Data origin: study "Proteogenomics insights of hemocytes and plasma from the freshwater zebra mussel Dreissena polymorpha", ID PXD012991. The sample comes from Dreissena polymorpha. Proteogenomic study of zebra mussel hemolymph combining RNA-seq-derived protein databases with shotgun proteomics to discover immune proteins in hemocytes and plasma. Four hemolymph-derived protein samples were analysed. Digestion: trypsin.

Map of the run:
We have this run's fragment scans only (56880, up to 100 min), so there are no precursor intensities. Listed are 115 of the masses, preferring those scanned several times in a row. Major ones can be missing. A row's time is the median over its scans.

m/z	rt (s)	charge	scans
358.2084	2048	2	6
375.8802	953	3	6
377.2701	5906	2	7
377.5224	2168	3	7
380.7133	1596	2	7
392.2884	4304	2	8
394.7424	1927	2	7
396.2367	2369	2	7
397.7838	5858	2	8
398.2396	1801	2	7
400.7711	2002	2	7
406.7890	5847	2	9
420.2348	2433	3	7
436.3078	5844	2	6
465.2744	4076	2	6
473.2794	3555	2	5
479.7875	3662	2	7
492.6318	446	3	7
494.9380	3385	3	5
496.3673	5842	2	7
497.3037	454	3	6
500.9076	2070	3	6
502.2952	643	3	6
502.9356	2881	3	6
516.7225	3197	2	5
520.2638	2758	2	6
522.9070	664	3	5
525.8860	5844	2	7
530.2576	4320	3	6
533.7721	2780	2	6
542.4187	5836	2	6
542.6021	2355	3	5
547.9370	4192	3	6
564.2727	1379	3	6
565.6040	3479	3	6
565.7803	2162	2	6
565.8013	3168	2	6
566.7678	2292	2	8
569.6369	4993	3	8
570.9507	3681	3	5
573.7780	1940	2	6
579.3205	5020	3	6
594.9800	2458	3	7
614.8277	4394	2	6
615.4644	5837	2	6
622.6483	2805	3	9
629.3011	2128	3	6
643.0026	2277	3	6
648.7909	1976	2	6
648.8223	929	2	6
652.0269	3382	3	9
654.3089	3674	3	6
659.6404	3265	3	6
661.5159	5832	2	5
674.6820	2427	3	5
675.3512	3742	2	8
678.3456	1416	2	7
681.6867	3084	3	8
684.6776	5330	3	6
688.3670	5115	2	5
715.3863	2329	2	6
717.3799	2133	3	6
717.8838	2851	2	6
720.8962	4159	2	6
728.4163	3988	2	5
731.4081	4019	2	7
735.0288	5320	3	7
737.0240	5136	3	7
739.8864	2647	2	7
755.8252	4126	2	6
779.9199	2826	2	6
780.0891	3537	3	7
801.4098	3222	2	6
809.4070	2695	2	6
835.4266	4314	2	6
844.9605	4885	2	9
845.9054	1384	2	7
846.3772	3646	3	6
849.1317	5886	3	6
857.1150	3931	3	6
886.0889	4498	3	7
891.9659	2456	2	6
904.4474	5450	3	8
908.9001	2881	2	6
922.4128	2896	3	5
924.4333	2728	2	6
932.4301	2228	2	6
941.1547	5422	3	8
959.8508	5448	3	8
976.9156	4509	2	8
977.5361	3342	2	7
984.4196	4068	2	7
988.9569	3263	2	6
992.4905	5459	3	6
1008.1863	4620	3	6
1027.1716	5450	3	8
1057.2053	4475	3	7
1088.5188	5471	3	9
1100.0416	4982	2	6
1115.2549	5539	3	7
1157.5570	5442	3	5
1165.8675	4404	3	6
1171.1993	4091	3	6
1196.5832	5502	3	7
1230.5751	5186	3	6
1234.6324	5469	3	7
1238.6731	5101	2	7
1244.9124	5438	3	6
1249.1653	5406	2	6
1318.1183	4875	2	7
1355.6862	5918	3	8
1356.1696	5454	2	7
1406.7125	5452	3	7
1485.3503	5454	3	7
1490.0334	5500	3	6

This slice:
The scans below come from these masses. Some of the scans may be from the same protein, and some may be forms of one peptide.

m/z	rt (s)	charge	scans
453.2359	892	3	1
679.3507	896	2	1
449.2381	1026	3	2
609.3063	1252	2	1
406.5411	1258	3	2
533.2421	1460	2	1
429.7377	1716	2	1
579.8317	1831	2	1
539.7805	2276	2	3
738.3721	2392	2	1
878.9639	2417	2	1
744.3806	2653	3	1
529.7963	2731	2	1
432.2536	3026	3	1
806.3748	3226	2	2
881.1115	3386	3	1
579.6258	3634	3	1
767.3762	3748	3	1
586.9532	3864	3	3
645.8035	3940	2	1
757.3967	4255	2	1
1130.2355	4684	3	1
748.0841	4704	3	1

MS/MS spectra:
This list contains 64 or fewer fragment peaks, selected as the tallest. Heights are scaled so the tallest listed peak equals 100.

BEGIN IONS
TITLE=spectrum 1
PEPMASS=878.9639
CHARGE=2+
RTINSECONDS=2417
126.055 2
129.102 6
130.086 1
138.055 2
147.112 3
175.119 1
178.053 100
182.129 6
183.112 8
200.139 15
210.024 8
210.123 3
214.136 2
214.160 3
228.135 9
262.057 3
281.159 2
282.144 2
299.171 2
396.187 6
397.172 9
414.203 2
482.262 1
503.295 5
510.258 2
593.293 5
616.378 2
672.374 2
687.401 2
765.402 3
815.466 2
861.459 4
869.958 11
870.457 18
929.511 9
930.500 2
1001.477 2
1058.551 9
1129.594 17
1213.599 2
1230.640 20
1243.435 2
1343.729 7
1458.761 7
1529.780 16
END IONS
Assigned peaks: 147.11 y1 +K; 503.30 y4 +RAE; 616.38 y5 +L; 687.40 y6 +A; 815.47 y7 +Q; 929.51 y8 +N; 1058.55 y9 +E; 1129.59 y10 +A; 1230.64 y11 +T; 1343.73 y12 +L; 672.37 y12++; 1458.76 y13 +D; 1529.78 y14 +A; 765.40 y14++; 228.14 b2 +QV; 299.17 b3 +A; 414.20 b4 +D; 129.10 y1-H2O; 130.09 y1-NH3; 1213.60 y11-NH3; 210.12 b2-H2O; 281.16 b3-H2O; 282.14 b3-NH3; 396.19 b4-H2O; 397.17 b4-NH3; 510.26 b5-NH3; 200.14 a2; 869.96 parent-H2O++; 870.46 parent-NH3++
Peptide candidates: {"QVADLTAENQALRAEK": "confident"}
From: Paramyosin (DPMN_112278, A0A9D4QQI0)

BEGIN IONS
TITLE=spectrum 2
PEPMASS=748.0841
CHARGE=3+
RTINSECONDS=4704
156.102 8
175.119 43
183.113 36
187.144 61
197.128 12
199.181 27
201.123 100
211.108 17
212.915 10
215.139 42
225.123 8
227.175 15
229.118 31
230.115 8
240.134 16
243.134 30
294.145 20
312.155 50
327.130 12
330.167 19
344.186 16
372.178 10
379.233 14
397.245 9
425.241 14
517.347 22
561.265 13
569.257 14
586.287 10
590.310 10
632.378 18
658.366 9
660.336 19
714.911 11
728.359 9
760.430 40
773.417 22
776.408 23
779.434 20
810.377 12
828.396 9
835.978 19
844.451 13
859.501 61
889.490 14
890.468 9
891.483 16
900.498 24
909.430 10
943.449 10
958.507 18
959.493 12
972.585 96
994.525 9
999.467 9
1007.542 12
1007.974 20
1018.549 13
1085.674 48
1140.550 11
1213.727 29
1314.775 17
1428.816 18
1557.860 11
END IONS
Assigned peaks: 175.12 y1 +R; 517.35 y4 +LTK; 632.38 y5 +D; 760.43 y6 +Q; 859.50 y7 +V; 972.59 y8 +I; 1085.67 y9 +I; 1213.73 y10 +Q; 1314.78 y11 +T; 1428.82 y12 +N; 714.91 y12++; 1557.86 y13 +E; 779.43 y13++; 835.98 y14++ +L; 900.50 y15++ +E; 229.12 b2 +EV; 330.17 b3 +T; 891.48 y15-H2O++; 211.11 b2-H2O; 312.16 b3-H2O; 425.24 b4-H2O; 1140.55 b10-NH3; 201.12 a2; 187.14 internal TI-CO; 197.13 internal TI-H2O; 199.18 internal II-CO; 215.14 internal TI; 225.12 internal IE-H2O; 227.18 internal II; 230.12 internal TQ; 243.13 internal IE; 372.18 internal ELE
Peptide candidates: {"EVTIELENTQIIVQDLTKR": "confident"}
From: Paramyosin (DPMN_112278, A0A9D4QQI0)

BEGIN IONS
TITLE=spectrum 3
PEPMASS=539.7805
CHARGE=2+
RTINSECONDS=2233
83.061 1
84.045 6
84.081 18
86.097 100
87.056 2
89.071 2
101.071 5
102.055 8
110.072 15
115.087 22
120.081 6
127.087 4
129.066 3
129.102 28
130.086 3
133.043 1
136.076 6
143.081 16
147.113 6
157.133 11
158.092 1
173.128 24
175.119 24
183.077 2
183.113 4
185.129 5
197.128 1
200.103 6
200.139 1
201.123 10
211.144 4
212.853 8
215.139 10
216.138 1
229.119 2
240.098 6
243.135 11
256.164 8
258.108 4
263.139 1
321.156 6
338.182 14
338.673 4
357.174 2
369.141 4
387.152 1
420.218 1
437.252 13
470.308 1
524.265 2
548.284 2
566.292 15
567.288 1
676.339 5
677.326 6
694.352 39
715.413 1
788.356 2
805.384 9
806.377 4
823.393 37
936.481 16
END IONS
Assigned peaks: 175.12 y1 +R; 338.18 y2 +Y; 437.25 y3 +V; 566.29 y4 +E; 694.35 y5 +Q; 823.39 y6 +E; 936.48 y7 +L; 143.08 b2 +AA; 256.16 b3 +L; 158.09 y1-NH3; 321.16 y2-NH3; 548.28 y4-H2O; 676.34 y5-H2O; 677.33 y5-NH3; 338.67 y5-H2O++; 805.38 y6-H2O; 115.09 a2; 157.13 internal AL-CO; 185.13 internal AL; 201.12 internal EV-CO; 215.14 internal LE-CO; 229.12 internal EV; 240.10 internal EQ-H2O; 243.14 internal LE; 258.11 internal EQ; 263.14 internal VY; 357.17 internal QEV; 369.14 internal EQE-H2O; 387.15 internal EQE; 84.05 Imm-E-H2O; 86.10 Imm-L/I; 101.07 Imm-Q; 102.06 Imm-E; 136.08 Imm-Y
Peptide candidates: {"AALEQEVYR": "confident"}
From: Paramyosin (DPMN_112278, A0A9D4QQI0)

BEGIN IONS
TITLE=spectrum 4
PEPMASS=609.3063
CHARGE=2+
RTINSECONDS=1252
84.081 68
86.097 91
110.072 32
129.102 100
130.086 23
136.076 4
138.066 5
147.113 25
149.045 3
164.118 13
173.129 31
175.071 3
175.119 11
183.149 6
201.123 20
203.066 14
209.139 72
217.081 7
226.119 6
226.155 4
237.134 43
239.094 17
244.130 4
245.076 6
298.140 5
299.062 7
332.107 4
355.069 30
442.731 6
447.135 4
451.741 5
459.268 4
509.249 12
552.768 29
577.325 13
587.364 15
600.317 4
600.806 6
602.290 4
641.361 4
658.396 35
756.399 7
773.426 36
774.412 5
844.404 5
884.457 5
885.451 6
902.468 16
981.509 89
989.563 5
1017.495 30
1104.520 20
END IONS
Assigned peaks: 147.11 y1 +K; 587.36 y5; 658.40 y6 +A; 773.43 y7 +D; 902.47 y8 +E; 451.74 y8++; 1017.50 y9 +D; 509.25 y9++; 1104.52 y10 +S; 552.77 y10++; 201.12 b2 +LS; 129.10 y1-H2O; 130.09 y1-NH3; 244.13 y2-NH3; 756.40 y7-NH3; 884.46 y8-H2O; 885.45 y8-NH3; 442.73 y8-H2O++; 298.14 b3-H2O; 173.13 a2; 175.07 internal SD-CO; 203.07 internal SD; 217.08 internal DE-CO; 245.08 internal DE; 332.11 internal SDE; 447.14 internal SDED; 84.08 Imm-K-NH3; 86.10 Imm-L/I
Peptide candidates: {"LSDEDAGRLNK": "fairly confident"}
From: 40S ribosomal protein S8 (DPMN_156012, A0A9D4FUT1)

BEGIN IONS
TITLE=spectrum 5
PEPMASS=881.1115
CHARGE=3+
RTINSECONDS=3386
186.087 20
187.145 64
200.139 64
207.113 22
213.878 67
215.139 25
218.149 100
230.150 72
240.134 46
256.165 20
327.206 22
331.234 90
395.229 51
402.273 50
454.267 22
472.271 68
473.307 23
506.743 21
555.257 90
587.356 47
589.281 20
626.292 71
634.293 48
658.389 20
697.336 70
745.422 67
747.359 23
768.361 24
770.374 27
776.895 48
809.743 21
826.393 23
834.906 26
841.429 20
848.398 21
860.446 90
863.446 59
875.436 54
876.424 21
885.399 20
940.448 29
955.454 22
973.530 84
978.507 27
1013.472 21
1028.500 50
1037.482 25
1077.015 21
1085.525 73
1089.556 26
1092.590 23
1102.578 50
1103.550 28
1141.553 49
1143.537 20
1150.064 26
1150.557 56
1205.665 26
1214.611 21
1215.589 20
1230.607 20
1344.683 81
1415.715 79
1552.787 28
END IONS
Assigned peaks: 218.15 y2 +AK; 331.23 y3 +L; 402.27 y4 +A; 473.31 y5 +A; 587.36 y6 +N; 658.39 y7 +A; 745.42 y8 +S; 860.45 y9 +D; 973.53 y10 +L; 1102.58 y11 +E; 1344.68 y13 +NQ; 1415.72 y14 +A; 1552.79 y15 +H; 776.90 y15++; 1028.50 y19++; 1085.53 y20++ +N; 1150.06 y21++ +E; 215.14 b2 +LT; 472.27 b4 +KE; 1089.56 b9; 770.37 b13++; 834.91 b14++ +E; 200.14 y2-H2O; 768.36 y15-NH3++; 1077.02 y20-NH3++; 1141.55 y21-NH3++; 454.27 b4-H2O; 697.34 b12-H2O++; 826.39 b14-NH3++; 940.45 b16-NH3++; 187.15 a2; 875.44 parent-NH3+++; 186.09 internal AN; 230.15 internal TK; 256.17 internal AAL; 1150.56 y21++ 13C
Peptide candidates: {"LTKENFDLQHANQELDSANAALAK": "confident"}
From: Paramyosin (DPMN_112278, A0A9D4QQI0)

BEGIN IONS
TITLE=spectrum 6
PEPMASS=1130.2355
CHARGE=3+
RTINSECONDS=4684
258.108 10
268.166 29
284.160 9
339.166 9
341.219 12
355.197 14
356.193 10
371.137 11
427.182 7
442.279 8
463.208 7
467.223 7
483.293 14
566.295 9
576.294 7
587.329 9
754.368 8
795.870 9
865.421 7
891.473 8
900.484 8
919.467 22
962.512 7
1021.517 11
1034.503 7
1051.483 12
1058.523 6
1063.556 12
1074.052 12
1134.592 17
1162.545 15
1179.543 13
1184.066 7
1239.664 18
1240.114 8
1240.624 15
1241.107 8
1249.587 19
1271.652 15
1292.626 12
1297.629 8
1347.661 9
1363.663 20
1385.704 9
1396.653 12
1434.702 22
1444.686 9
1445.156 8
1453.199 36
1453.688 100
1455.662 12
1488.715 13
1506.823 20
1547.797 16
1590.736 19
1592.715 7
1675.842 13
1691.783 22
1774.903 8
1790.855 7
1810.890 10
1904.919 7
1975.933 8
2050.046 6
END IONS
Assigned peaks: 587.33 y5; 865.42 y7 +YD; 1051.48 y9 +AD; 1179.54 y10 +Q; 1292.63 y11 +L; 1363.66 y12 +A; 1434.70 y13 +A; 1547.80 y14 +L; 1675.84 y15 +Q; 1774.90 y16 +V; 1271.65 y22++; 339.17 b3-H2O
Peptide candidates: {"QLDDESRQRQNLQVQLAALQADYDNLNAR isolated at M+3": "fairly confident"}
From: Paramyosin (DPMN_112278, A0A9D4QQI0)

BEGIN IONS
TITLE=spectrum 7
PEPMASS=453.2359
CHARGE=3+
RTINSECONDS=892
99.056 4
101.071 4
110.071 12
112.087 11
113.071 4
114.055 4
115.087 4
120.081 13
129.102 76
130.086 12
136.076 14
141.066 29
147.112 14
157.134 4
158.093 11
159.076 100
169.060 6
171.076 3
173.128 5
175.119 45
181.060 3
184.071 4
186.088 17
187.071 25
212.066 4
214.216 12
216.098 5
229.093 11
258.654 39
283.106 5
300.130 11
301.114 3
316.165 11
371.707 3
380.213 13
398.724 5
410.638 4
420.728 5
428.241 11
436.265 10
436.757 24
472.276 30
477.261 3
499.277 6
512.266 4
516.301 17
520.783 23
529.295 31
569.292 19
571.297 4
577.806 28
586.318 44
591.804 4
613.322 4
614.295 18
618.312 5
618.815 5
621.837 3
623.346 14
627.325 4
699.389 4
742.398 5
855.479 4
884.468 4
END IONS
Assigned peaks: 175.12 y1 +R; 516.30 y4 +ANR; 258.65 y4++; 316.17 y5++ +D; 380.21 y6++ +K; 436.76 y7++ +L; 472.28 y8++ +A; 529.30 y9++ +N; 586.32 y10++ +N; 621.84 y11++ +A; 187.07 b2 +DA; 301.11 b3 +N; 158.09 y1-NH3; 428.24 y3-NH3; 499.28 y4-NH3; 613.32 y5-H2O; 614.30 y5-NH3; 742.40 y6-NH3; 855.48 y7-NH3; 520.78 y9-NH3++; 577.81 y10-NH3++; 169.06 b2-H2O; 283.11 b3-H2O; 159.08 a2; 186.09 internal AN; 229.09 internal NN; 300.13 internal ANN; 112.09 Imm-R-NH3
Peptide candidates: {"DANNALKDANRR": "confident"}
From: Paramyosin (DPMN_112278, A0A9D4QQI0)

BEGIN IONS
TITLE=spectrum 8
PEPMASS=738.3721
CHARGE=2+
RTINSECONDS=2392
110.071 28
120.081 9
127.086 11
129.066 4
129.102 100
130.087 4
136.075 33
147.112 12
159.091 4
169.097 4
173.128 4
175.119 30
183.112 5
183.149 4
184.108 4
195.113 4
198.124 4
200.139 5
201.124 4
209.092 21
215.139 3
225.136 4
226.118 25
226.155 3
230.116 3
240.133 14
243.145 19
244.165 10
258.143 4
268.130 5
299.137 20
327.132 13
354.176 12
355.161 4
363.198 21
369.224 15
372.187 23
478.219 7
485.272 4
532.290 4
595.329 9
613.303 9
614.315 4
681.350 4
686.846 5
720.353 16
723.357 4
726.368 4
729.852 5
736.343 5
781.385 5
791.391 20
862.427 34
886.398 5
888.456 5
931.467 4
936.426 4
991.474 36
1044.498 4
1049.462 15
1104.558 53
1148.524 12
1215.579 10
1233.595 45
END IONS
Assigned peaks: 175.12 y1 +R; 363.20 y3 +TS; 720.35 y6 +LED; 791.39 y7 +A; 862.43 y8 +A; 991.47 y9 +E; 1104.56 y10 +L; 1233.60 y11 +E; 681.35 y12++ +K; 243.15 b2 +NK; 372.19 b3 +E; 485.27 b4 +L; 614.32 b5 +E; 1215.58 y11-H2O; 225.14 b2-H2O; 226.12 b2-NH3; 354.18 b3-H2O; 355.16 b3-NH3; 729.85 parent-NH3++; 240.13 internal KE-H2O; 258.14 internal KE
Peptide candidates: {"NKELEAALEDTSR": "confident"}
From: Paramyosin (DPMN_112278, A0A9D4QQI0)

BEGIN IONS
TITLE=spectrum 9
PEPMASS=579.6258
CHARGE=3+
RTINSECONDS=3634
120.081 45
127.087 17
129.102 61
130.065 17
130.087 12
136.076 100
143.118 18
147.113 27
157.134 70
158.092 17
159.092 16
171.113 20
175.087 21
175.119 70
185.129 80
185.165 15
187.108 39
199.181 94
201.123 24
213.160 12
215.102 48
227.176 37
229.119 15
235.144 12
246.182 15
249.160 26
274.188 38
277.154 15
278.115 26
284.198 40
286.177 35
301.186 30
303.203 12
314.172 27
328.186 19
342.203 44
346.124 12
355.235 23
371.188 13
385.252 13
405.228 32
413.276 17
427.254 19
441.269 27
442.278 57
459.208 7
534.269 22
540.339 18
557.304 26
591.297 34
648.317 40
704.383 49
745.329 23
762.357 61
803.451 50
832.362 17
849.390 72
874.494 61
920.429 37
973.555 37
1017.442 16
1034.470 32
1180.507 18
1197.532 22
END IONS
Assigned peaks: 175.12 y1 +R; 274.19 y2 +V; 405.23 y3 +M; 534.27 y4 +E; 648.32 y5 +N; 762.36 y6 +N; 849.39 y7 +S; 920.43 y8 +A; 1034.47 y9 +N; 1197.53 y10 +Y; 227.18 b2 +II; 342.20 b3 +D; 441.27 b4 +V; 540.34 b5 +V; 158.09 y1-NH3; 745.33 y6-NH3; 832.36 y7-NH3; 1017.44 y9-NH3; 1180.51 y10-NH3; 199.18 a2; 413.28 a4; 187.11 internal DV-CO; 201.12 internal ID-CO; 215.10 internal DV; 229.12 internal ID; 278.12 internal YN; 314.17 internal DVV; 328.19 internal IDV; 427.25 internal IDVV; 136.08 Imm-Y
Peptide candidates: {"IIDVVYNASNNEMVR": "confident"}
From: 40S ribosomal protein S8 (DPMN_156012, A0A9D4FUT1)

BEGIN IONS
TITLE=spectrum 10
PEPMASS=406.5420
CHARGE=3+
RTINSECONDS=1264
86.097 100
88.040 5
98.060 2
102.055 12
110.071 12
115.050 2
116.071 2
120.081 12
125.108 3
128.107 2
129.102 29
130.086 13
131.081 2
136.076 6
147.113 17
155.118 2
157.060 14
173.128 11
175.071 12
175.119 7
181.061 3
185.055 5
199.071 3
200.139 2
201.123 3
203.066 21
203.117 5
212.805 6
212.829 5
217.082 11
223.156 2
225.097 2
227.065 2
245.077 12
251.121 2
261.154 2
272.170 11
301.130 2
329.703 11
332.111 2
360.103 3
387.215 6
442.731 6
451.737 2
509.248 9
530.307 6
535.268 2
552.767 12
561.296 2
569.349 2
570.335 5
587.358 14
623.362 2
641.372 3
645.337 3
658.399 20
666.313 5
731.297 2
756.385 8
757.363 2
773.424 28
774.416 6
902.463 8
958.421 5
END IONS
Same neutral mass as scan 4, at another charge and at about the same time. Shared peaks include scan 4's y1, y5, y6, y7, y8, y8++, y9++ and y10++.
Assigned peaks: 147.11 y1 +K; 261.15 y2 +N; 131.08 y2++; 587.36 y5 +GRL; 658.40 y6 +A; 329.70 y6++; 773.42 y7 +D; 387.22 y7++; 902.46 y8 +E; 451.74 y8++; 509.25 y9++ +D; 552.77 y10++ +S; 201.12 b2 +LS; 129.10 y1-H2O; 130.09 y1-NH3; 570.34 y5-NH3; 641.37 y6-NH3; 442.73 y8-H2O++; 173.13 a2; 175.07 internal SD-CO; 185.06 internal SD-H2O; 203.07 internal SD; 217.08 internal DE-CO; 227.07 internal DE-H2O; 245.08 internal DE; 332.11 internal SDE; 360.10 internal DED; 86.10 Imm-L/I; 88.04 Imm-D; 102.06 Imm-E
Peptide candidates: {"LSDEDAGRLNK": "confident"}
From: 40S ribosomal protein S8 (DPMN_156012, A0A9D4FUT1)

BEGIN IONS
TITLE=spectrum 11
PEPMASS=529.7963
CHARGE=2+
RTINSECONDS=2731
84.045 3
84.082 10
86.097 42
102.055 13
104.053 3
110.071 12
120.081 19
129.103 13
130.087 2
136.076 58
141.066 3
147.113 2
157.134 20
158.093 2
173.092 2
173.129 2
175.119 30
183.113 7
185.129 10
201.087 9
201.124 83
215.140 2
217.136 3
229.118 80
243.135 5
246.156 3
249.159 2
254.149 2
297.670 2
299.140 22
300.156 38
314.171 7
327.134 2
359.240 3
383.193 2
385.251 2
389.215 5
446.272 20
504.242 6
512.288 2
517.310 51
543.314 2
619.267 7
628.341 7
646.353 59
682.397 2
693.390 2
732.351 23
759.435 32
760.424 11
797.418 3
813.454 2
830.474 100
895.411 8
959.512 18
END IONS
Assigned peaks: 175.12 y1 +R; 246.16 y2 +A; 359.24 y3 +L; 446.27 y4 +S; 517.31 y5 +A; 646.35 y6 +E; 759.44 y7 +L; 830.47 y8 +A; 959.51 y9 +E; 229.12 b2 +VE; 300.16 b3 +A; 158.09 y1-NH3; 628.34 y6-H2O; 813.45 y8-NH3; 201.12 a2; 157.13 internal AL-CO; 173.09 internal EA-CO; 185.13 internal AL; 201.09 internal EA; 215.14 internal LE-CO; 243.14 internal LE; 314.17 internal EAL; 84.05 Imm-E-H2O; 86.10 Imm-L/I; 102.06 Imm-E
Peptide candidates: {"VEALEASLAR": "confident"}
From: Paramyosin (DPMN_112278, A0A9D4QQI0)

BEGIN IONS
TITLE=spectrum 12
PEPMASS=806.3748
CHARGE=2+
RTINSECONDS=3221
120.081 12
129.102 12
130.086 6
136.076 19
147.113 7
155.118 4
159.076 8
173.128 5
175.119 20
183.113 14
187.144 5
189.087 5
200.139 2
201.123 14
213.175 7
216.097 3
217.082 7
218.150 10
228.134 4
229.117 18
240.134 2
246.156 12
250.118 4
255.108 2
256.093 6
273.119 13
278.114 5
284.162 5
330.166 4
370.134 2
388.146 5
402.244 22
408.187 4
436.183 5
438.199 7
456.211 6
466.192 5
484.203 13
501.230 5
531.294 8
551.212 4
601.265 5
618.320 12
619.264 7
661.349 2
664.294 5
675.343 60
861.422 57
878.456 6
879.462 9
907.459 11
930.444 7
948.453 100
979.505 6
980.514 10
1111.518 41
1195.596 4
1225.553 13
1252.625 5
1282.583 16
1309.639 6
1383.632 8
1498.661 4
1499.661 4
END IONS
Assigned peaks: 175.12 y1 +R; 246.16 y2 +A; 402.24 y4 +GV; 531.29 y5 +E; 618.32 y6 +S; 675.34 y7 +G; 861.42 y8 +W; 948.45 y9 +S; 1111.52 y10 +Y; 1225.55 y11 +N; 1282.58 y12 +G; 1383.63 y13 +T; 1498.66 y14 +D; 229.12 b2 +LD; 330.17 b3 +T; 501.23 b5 +GN; 664.29 b6 +Y; 930.44 y9-H2O; 484.20 b5-NH3; 201.12 a2; 159.08 internal TG; 189.09 internal DT-CO; 217.08 internal DT; 228.13 internal GVA; 250.12 internal NY-CO; 255.11 internal TGN-H2O; 273.12 internal TGN; 278.11 internal NY; 388.15 internal DTGN; 436.18 internal TGNY; 136.08 Imm-Y; 1499.66 y14 13C
Peptide candidates: {"LDTGNYSWGSEGVAR": "confident"}
From: 40S ribosomal protein S8 (DPMN_156012, A0A9D4FUT1)

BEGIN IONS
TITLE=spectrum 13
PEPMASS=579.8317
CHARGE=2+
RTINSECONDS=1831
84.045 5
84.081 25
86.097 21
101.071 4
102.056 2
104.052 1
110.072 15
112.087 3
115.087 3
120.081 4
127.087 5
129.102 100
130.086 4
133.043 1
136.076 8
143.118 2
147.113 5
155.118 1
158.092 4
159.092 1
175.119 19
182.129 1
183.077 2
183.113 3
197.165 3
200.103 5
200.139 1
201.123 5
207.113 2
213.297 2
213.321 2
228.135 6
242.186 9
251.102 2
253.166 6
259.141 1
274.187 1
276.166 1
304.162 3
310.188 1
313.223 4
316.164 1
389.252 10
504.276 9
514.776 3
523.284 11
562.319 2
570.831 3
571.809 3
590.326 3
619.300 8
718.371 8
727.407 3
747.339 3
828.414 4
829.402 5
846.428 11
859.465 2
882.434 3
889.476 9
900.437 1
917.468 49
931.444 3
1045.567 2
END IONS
Assigned peaks: 175.12 y1 +R; 276.17 y2 +T; 389.25 y3 +L; 504.28 y4 +D; 619.30 y5 +D; 718.37 y6 +V; 846.43 y7 +Q; 917.47 y8 +A; 1045.57 y9 +K; 523.28 y9++; 242.19 b2 +LK; 313.22 b3 +A; 158.09 y1-NH3; 259.14 y2-NH3; 828.41 y7-H2O; 829.40 y7-NH3; 900.44 y8-NH3; 514.78 y9-NH3++; 200.10 internal AQ; 200.14 internal KA; 228.14 internal QV; 84.05 Imm-Q-NH3; 84.08 Imm-K-NH3; 86.10 Imm-L/I; 101.07 Imm-Q; 112.09 Imm-R-NH3
Peptide candidates: {"LKAQVDDLTR": "fairly confident"}
From: Paramyosin (DPMN_112278, A0A9D4QQI0)

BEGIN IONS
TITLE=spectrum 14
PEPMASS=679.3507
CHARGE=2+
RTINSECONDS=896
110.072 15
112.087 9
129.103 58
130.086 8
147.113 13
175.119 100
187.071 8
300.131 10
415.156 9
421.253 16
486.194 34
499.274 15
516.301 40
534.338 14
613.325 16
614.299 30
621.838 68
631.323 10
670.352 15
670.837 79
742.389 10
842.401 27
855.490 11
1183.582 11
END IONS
The same neutral mass as scan 7, in a different charge state and at about the same time. Recurring here: scan 7's b2, y1, y4 and y11++.
Assigned peaks: 175.12 y1 +R; 516.30 y4 +ANR; 631.32 y5 +D; 621.84 y11++; 187.07 b2 +DA; 415.16 b4 +NN; 486.19 b5 +A; 842.40 b8 +LKD; 1183.58 b11 +ANR; 499.27 y4-NH3; 614.30 y5-NH3; 742.39 y6-NH3; 670.84 parent-NH3++; 300.13 internal ANN; 112.09 Imm-R-NH3
Peptide candidates: {"DANNALKDANRR": "confident"}
From: Paramyosin (DPMN_112278, A0A9D4QQI0)

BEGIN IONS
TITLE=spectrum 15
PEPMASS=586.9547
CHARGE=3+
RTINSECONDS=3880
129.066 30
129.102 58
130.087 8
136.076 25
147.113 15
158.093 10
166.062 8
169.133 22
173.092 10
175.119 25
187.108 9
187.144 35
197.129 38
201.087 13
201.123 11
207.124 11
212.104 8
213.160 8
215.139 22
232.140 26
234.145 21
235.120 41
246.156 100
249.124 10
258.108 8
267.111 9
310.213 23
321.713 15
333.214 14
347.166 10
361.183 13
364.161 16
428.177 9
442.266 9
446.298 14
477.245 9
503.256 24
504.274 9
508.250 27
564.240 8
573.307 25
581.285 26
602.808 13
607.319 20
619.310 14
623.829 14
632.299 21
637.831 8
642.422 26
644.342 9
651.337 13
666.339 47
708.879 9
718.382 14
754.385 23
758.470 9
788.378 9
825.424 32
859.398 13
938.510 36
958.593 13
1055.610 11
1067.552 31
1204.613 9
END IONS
Assigned peaks: 175.12 y1 +R; 246.16 y2 +A; 361.18 y3 +D; 508.25 y4 +F; 607.32 y5 +V; 754.39 y6 +F; 825.42 y7 +A; 938.51 y8 +I; 1067.55 y9 +E; 1204.61 y10 +H; 602.81 y10++; 651.34 y11++ +P; 129.07 b2 +GA; 258.11 b3 +E; 158.09 y1-NH3; 581.29 parent-NH3+++; 364.16 internal EPH; 477.25 internal PHEI
Peptide candidates: {"GAEAEPHEIAFVFDAR": "confident"}
From: Galectin (DPMN_087445, A0A9D4KU84)

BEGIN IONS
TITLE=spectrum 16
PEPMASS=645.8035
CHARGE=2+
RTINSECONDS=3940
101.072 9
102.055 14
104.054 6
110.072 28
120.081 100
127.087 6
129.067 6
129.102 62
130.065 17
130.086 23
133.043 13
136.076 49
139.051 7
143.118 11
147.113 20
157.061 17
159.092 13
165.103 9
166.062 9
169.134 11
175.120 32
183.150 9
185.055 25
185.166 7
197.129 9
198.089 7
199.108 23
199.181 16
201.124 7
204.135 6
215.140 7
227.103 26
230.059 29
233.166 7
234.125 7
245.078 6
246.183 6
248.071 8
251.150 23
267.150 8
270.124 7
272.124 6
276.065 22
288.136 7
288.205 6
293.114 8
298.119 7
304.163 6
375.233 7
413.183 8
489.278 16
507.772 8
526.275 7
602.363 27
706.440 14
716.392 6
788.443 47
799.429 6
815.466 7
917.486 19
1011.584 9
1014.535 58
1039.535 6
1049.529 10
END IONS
Assigned peaks: 175.12 y1 +R; 288.21 y2 +L; 375.23 y3 +S; 489.28 y4 +N; 602.36 y5 +L; 788.44 y6 +W; 917.49 y7 +E; 1014.54 y8 +P; 507.77 y8++; 276.07 b2 +C[+57.0215]D; 133.04 a1; 248.07 a2; 413.18 internal PEW; 102.06 Imm-E; 159.09 Imm-W
Peptide candidates: {"C[+57.0215]DPEWLNSLR isolated at M+1": "confident"}
From: 2-hydroxyacyl-CoA lyase 2 (DPMN_008518, A0A9D4RZ84)

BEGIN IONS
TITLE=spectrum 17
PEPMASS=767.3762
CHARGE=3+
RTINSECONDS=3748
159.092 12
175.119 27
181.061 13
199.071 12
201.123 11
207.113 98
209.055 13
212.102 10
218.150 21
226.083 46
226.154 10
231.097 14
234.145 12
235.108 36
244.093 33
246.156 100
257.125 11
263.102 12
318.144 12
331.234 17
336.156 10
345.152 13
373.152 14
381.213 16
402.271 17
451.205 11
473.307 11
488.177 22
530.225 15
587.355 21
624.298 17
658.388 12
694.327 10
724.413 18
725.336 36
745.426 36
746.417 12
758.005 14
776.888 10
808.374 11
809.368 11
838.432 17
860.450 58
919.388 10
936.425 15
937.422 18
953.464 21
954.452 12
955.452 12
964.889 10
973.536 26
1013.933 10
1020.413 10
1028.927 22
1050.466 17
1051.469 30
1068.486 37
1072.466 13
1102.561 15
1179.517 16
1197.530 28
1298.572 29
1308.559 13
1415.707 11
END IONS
Assigned peaks: 218.15 y2 +AK; 331.23 y3 +L; 402.27 y4 +A; 473.31 y5 +A; 587.36 y6 +N; 658.39 y7 +A; 745.43 y8 +S; 860.45 y9 +D; 973.54 y10 +L; 1102.56 y11 +E; 1415.71 y14 +ANQ; 776.89 y15++ +H; 244.09 b2 +EN; 1197.53 b10; 201.12 y2-NH3; 226.08 b2-H2O; 373.15 b3-H2O; 488.18 b4-H2O; 937.42 b8-H2O; 1051.47 b9-H2O; 1179.52 b10-H2O; 1308.56 b11-H2O; 1068.49 b20-NH3++; 235.11 internal FD-CO; 257.13 internal ANA; 263.10 internal FD; 451.21 internal QHAN
Peptide candidates: {"ENFDLQHANQELDSANAALAK isolated at M+1": "confident"}
From: Paramyosin (DPMN_112278, A0A9D4QQI0)

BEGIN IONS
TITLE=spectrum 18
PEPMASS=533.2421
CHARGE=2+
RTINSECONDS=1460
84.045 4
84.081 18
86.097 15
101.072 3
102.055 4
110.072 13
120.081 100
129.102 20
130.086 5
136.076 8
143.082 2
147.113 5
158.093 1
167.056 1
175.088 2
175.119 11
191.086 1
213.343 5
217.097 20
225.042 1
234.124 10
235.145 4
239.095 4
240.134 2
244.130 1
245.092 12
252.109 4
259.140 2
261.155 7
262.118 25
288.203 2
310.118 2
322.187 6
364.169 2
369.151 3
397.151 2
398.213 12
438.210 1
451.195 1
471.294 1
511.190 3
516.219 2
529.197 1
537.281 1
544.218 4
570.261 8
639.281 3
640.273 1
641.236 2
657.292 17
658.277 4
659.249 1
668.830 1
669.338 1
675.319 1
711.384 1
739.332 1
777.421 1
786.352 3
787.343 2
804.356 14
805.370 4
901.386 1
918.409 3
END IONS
Assigned peaks: 147.11 y1 +K; 261.16 y2 +N; 398.21 y3 +H; 570.26 y5 +GD; 657.29 y6 +S; 804.36 y7 +F; 918.41 y8 +N; 262.12 b2 +FN; 129.10 y1-H2O; 130.09 y1-NH3; 244.13 y2-NH3; 639.28 y6-H2O; 640.27 y6-NH3; 786.35 y7-H2O; 787.34 y7-NH3; 901.39 y8-NH3; 451.20 y8-NH3++; 245.09 b2-NH3; 234.12 a2; 252.11 internal HN; 84.08 Imm-K-NH3; 110.07 Imm-H; 120.08 Imm-F
Peptide candidates: {"FNFSGDHNK": "confident"}
From: Galectin (DPMN_087445, A0A9D4KU84)

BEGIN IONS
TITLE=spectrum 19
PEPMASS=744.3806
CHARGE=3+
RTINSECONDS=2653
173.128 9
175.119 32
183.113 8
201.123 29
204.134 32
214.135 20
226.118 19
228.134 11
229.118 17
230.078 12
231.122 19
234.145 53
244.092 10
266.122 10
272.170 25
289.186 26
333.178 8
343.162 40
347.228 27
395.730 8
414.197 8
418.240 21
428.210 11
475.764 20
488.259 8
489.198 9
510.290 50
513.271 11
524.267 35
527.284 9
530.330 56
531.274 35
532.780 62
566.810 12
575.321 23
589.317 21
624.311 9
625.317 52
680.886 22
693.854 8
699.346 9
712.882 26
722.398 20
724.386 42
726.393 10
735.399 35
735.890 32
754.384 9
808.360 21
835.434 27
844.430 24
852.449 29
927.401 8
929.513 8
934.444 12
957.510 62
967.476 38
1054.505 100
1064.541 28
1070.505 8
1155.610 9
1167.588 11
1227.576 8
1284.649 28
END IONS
Assigned peaks: 234.15 y2 +SK; 347.23 y3 +L; 510.29 y4 +Y; 625.32 y5 +D; 724.39 y6 +V; 852.45 y7 +Q; 967.48 y8 +D; 1054.51 y9 +S; 1167.59 y10 +L; 722.40 b6; 418.24 b7++ +L; 1064.54 b9 +ND; 532.78 b9++; 589.32 b10++ +L; 754.38 b13++ +SDQ; 835.43 y7-NH3; 524.27 b9-NH3++; 624.31 b11-NH3++; 934.44 b16-NH3++; 173.13 internal LS-CO; 183.11 internal LS-H2O; 201.12 internal LS; 228.13 internal LN; 229.12 internal DL; 230.08 internal ND; 244.09 internal DQ; 266.12 internal HQ; 343.16 internal LND; 414.20 internal ALND; 428.21 internal EALN
Peptide candidates: {"KKHQEALNDLSDQVDYLSK": "confident"}
From: Paramyosin (DPMN_112278, A0A9D4QQI0)

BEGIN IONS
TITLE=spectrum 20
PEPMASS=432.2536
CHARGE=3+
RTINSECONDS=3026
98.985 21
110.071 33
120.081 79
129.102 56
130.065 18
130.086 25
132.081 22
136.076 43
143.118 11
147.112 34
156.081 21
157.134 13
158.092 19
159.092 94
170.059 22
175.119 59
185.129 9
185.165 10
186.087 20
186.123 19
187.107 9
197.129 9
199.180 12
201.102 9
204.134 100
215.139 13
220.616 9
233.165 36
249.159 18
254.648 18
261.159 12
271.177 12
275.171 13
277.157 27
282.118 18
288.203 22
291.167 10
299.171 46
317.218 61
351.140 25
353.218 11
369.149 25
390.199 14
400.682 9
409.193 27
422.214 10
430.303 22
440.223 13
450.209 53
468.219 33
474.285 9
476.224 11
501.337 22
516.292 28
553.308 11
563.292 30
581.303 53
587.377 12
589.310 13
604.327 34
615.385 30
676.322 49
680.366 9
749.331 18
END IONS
Assigned peaks: 147.11 y1 +K; 204.13 y2 +G; 317.22 y3 +I; 430.30 y4 +L; 501.34 y5 +A; 615.39 y6 +N; 282.12 b3 +SGH; 369.15 b4 +S; 468.22 b5 +V; 581.30 b6 +L; 680.37 b7 +V; 129.10 y1-H2O; 130.09 y1-NH3; 186.12 y2-H2O; 187.11 y2-NH3; 351.14 b4-H2O; 450.21 b5-H2O; 563.29 b6-H2O; 440.22 a5; 553.31 a6; 299.17 internal NAL; 110.07 Imm-H
Peptide candidates: {"SGHSVLVNALIGK": "confident"}
From: 2-hydroxyacyl-CoA lyase 2 (DPMN_008518, A0A9D4RZ84)

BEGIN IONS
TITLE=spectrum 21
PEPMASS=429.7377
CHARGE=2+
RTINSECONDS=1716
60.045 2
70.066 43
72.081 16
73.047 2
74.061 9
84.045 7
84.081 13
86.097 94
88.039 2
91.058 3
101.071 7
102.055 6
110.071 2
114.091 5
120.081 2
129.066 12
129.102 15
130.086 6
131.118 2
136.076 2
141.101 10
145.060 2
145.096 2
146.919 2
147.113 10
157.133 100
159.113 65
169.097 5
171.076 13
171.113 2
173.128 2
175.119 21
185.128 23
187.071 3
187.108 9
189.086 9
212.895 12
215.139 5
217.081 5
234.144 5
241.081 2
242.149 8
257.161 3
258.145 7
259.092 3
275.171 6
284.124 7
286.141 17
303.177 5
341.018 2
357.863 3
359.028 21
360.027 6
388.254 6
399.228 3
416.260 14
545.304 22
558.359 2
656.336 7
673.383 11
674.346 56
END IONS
Assigned peaks: 175.12 y1 +R; 303.18 y2 +Q; 416.26 y3 +L; 545.30 y4 +E; 674.35 y5 +E; 185.13 b2 +AI; 656.34 y5-H2O; 157.13 a2; 241.08 internal EE-H2O; 242.15 internal LQ; 259.09 internal EE; 84.05 Imm-E-H2O; 86.10 Imm-L/I; 101.07 Imm-Q; 102.06 Imm-E
Peptide candidates: {"AIEELQR": "fairly confident"}
From: Paramyosin (DPMN_112278, A0A9D4QQI0)

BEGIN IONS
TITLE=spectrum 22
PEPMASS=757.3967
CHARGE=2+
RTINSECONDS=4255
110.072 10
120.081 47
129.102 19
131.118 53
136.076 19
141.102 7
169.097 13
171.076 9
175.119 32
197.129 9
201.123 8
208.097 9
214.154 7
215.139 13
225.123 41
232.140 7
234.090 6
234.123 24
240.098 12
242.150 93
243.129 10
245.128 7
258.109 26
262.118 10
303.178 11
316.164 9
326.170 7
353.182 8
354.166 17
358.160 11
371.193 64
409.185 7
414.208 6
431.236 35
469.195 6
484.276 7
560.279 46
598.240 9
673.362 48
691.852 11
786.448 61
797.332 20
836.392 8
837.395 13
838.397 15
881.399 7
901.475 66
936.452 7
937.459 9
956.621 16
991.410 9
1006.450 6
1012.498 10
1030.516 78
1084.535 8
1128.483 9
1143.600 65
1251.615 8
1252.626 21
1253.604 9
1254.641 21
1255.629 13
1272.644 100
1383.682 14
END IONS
Assigned peaks: 175.12 y1 +R; 303.18 y2 +Q; 431.24 y3 +Q; 560.28 y4 +E; 673.36 y5 +L; 786.45 y6 +L; 901.48 y7 +D; 1030.52 y8 +E; 1143.60 y9 +L; 1272.64 y10 +E; 242.15 b2 +IQ; 371.19 b3 +E; 484.28 b4 +L; 414.21 y3-NH3; 1012.50 y8-H2O; 1254.64 y10-H2O; 1383.68 y11-NH3; 691.85 y11-H2O++; 225.12 b2-NH3; 353.18 b3-H2O; 354.17 b3-NH3; 214.15 a2; 240.10 internal QE-H2O; 258.11 internal QE; 358.16 internal LED
Peptide candidates: {"IQELEDLLEQQR": "confident"}
From: Paramyosin (DPMN_112278, A0A9D4QQI0)

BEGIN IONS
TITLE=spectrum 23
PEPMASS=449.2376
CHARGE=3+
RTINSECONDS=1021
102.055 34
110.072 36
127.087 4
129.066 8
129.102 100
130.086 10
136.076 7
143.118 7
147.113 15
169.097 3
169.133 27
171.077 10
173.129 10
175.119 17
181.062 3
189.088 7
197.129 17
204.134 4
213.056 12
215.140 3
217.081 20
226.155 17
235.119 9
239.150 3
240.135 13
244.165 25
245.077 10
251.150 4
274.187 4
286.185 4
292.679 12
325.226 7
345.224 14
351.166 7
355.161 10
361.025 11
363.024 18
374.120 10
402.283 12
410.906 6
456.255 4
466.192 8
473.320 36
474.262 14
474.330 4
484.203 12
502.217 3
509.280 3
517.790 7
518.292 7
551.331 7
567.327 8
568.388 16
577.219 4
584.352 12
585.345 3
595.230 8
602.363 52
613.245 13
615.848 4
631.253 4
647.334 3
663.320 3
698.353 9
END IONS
Assigned peaks: 147.11 y1 +K; 402.28 y3 +VR; 473.32 y4 +A; 602.36 y5 +E; 502.22 b4; 631.25 b5 +E; 129.10 y1-H2O; 130.09 y1-NH3; 286.19 y2-NH3; 584.35 y5-H2O; 292.68 y5-H2O++; 240.14 b2-H2O; 355.16 b3-H2O; 484.20 b4-H2O; 613.25 b5-H2O; 102.06 a1; 374.12 internal DEE; 456.26 internal EAVR
Peptide candidates: {"EKDEEIEAVRK": "confident"}
From: Paramyosin (DPMN_112278, A0A9D4QQI0)

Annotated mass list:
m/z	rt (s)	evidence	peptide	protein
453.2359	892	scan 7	DANNALKDANRR	Paramyosin (A0A9D4QQI0)
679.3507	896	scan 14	DANNALKDANRR	Paramyosin (A0A9D4QQI0)
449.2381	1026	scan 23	EKDEEIEAVRK	Paramyosin (A0A9D4QQI0)
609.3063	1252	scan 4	LSDEDAGRLNK	40S ribosomal protein S8 (A0A9D4FUT1)
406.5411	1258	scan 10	LSDEDAGRLNK	40S ribosomal protein S8 (A0A9D4FUT1)
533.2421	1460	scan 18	FNFSGDHNK	Galectin (A0A9D4KU84)
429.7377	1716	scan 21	AIEELQR	Paramyosin (A0A9D4QQI0)
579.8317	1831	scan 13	LKAQVDDLTR	Paramyosin (A0A9D4QQI0)
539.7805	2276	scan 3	AALEQEVYR	Paramyosin (A0A9D4QQI0)
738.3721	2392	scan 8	NKELEAALEDTSR	Paramyosin (A0A9D4QQI0)
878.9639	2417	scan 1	QVADLTAENQALRAEK	Paramyosin (A0A9D4QQI0)
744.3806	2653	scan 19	KKHQEALNDLSDQVDYLSK	Paramyosin (A0A9D4QQI0)
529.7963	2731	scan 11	VEALEASLAR	Paramyosin (A0A9D4QQI0)
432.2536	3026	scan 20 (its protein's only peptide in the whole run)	SGHSVLVNALIGK	2-hydroxyacyl-CoA lyase 2 (A0A9D4RZ84) (rests on one peptide)
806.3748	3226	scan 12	LDTGNYSWGSEGVAR	40S ribosomal protein S8 (A0A9D4FUT1)
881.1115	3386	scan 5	LTKENFDLQHANQELDSANAALAK	Paramyosin (A0A9D4QQI0)
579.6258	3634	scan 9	IIDVVYNASNNEMVR	40S ribosomal protein S8 (A0A9D4FUT1)
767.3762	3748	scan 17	ENFDLQHANQELDSANAALAK isolated at M+1	Paramyosin (A0A9D4QQI0)
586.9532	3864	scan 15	GAEAEPHEIAFVFDAR	Galectin (A0A9D4KU84)
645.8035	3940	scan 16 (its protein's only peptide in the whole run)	C[+57.0215]DPEWLNSLR isolated at M+1	2-hydroxyacyl-CoA lyase 2 (A0A9D4RZ84) (rests on one peptide)
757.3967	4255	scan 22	IQELEDLLEQQR	Paramyosin (A0A9D4QQI0)
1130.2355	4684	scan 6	QLDDESRQRQNLQVQLAALQADYDNLNAR isolated at M+3	Paramyosin (A0A9D4QQI0)
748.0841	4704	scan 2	EVTIELENTQIIVQDLTKR	Paramyosin (A0A9D4QQI0)

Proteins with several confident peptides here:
- Scans 1, 2, 3, 5, 6, 7, 8, 11, 13, 14, 17, 19, 21, 22 and 23: 14 peptides of Paramyosin (DPMN_112278, A0A9D4QQI0). These scans cover residues 116-134, 171-190, 202-225, 240-268, 319-330, 349-367, 381-405, 433-444, 500-510, 515-521 and 573-585 of its 868 residues.
- Scans 4, 9, 10 and 12: 3 peptides of 40S ribosomal protein S8 (DPMN_156012, A0A9D4FUT1). These scans cover residues 23-37, 41-55 and 92-102 of its 171 residues.
- Scans 15 and 18: 2 peptides of Galectin (DPMN_087445, A0A9D4KU84). These scans cover residues 44-68 of its 146 residues.
- Scans 16 and 20: 2 peptides of 2-hydroxyacyl-CoA lyase 2 (DPMN_008518, A0A9D4RZ84). These scans cover residues 29-38 and 225-237 of its 247 residues.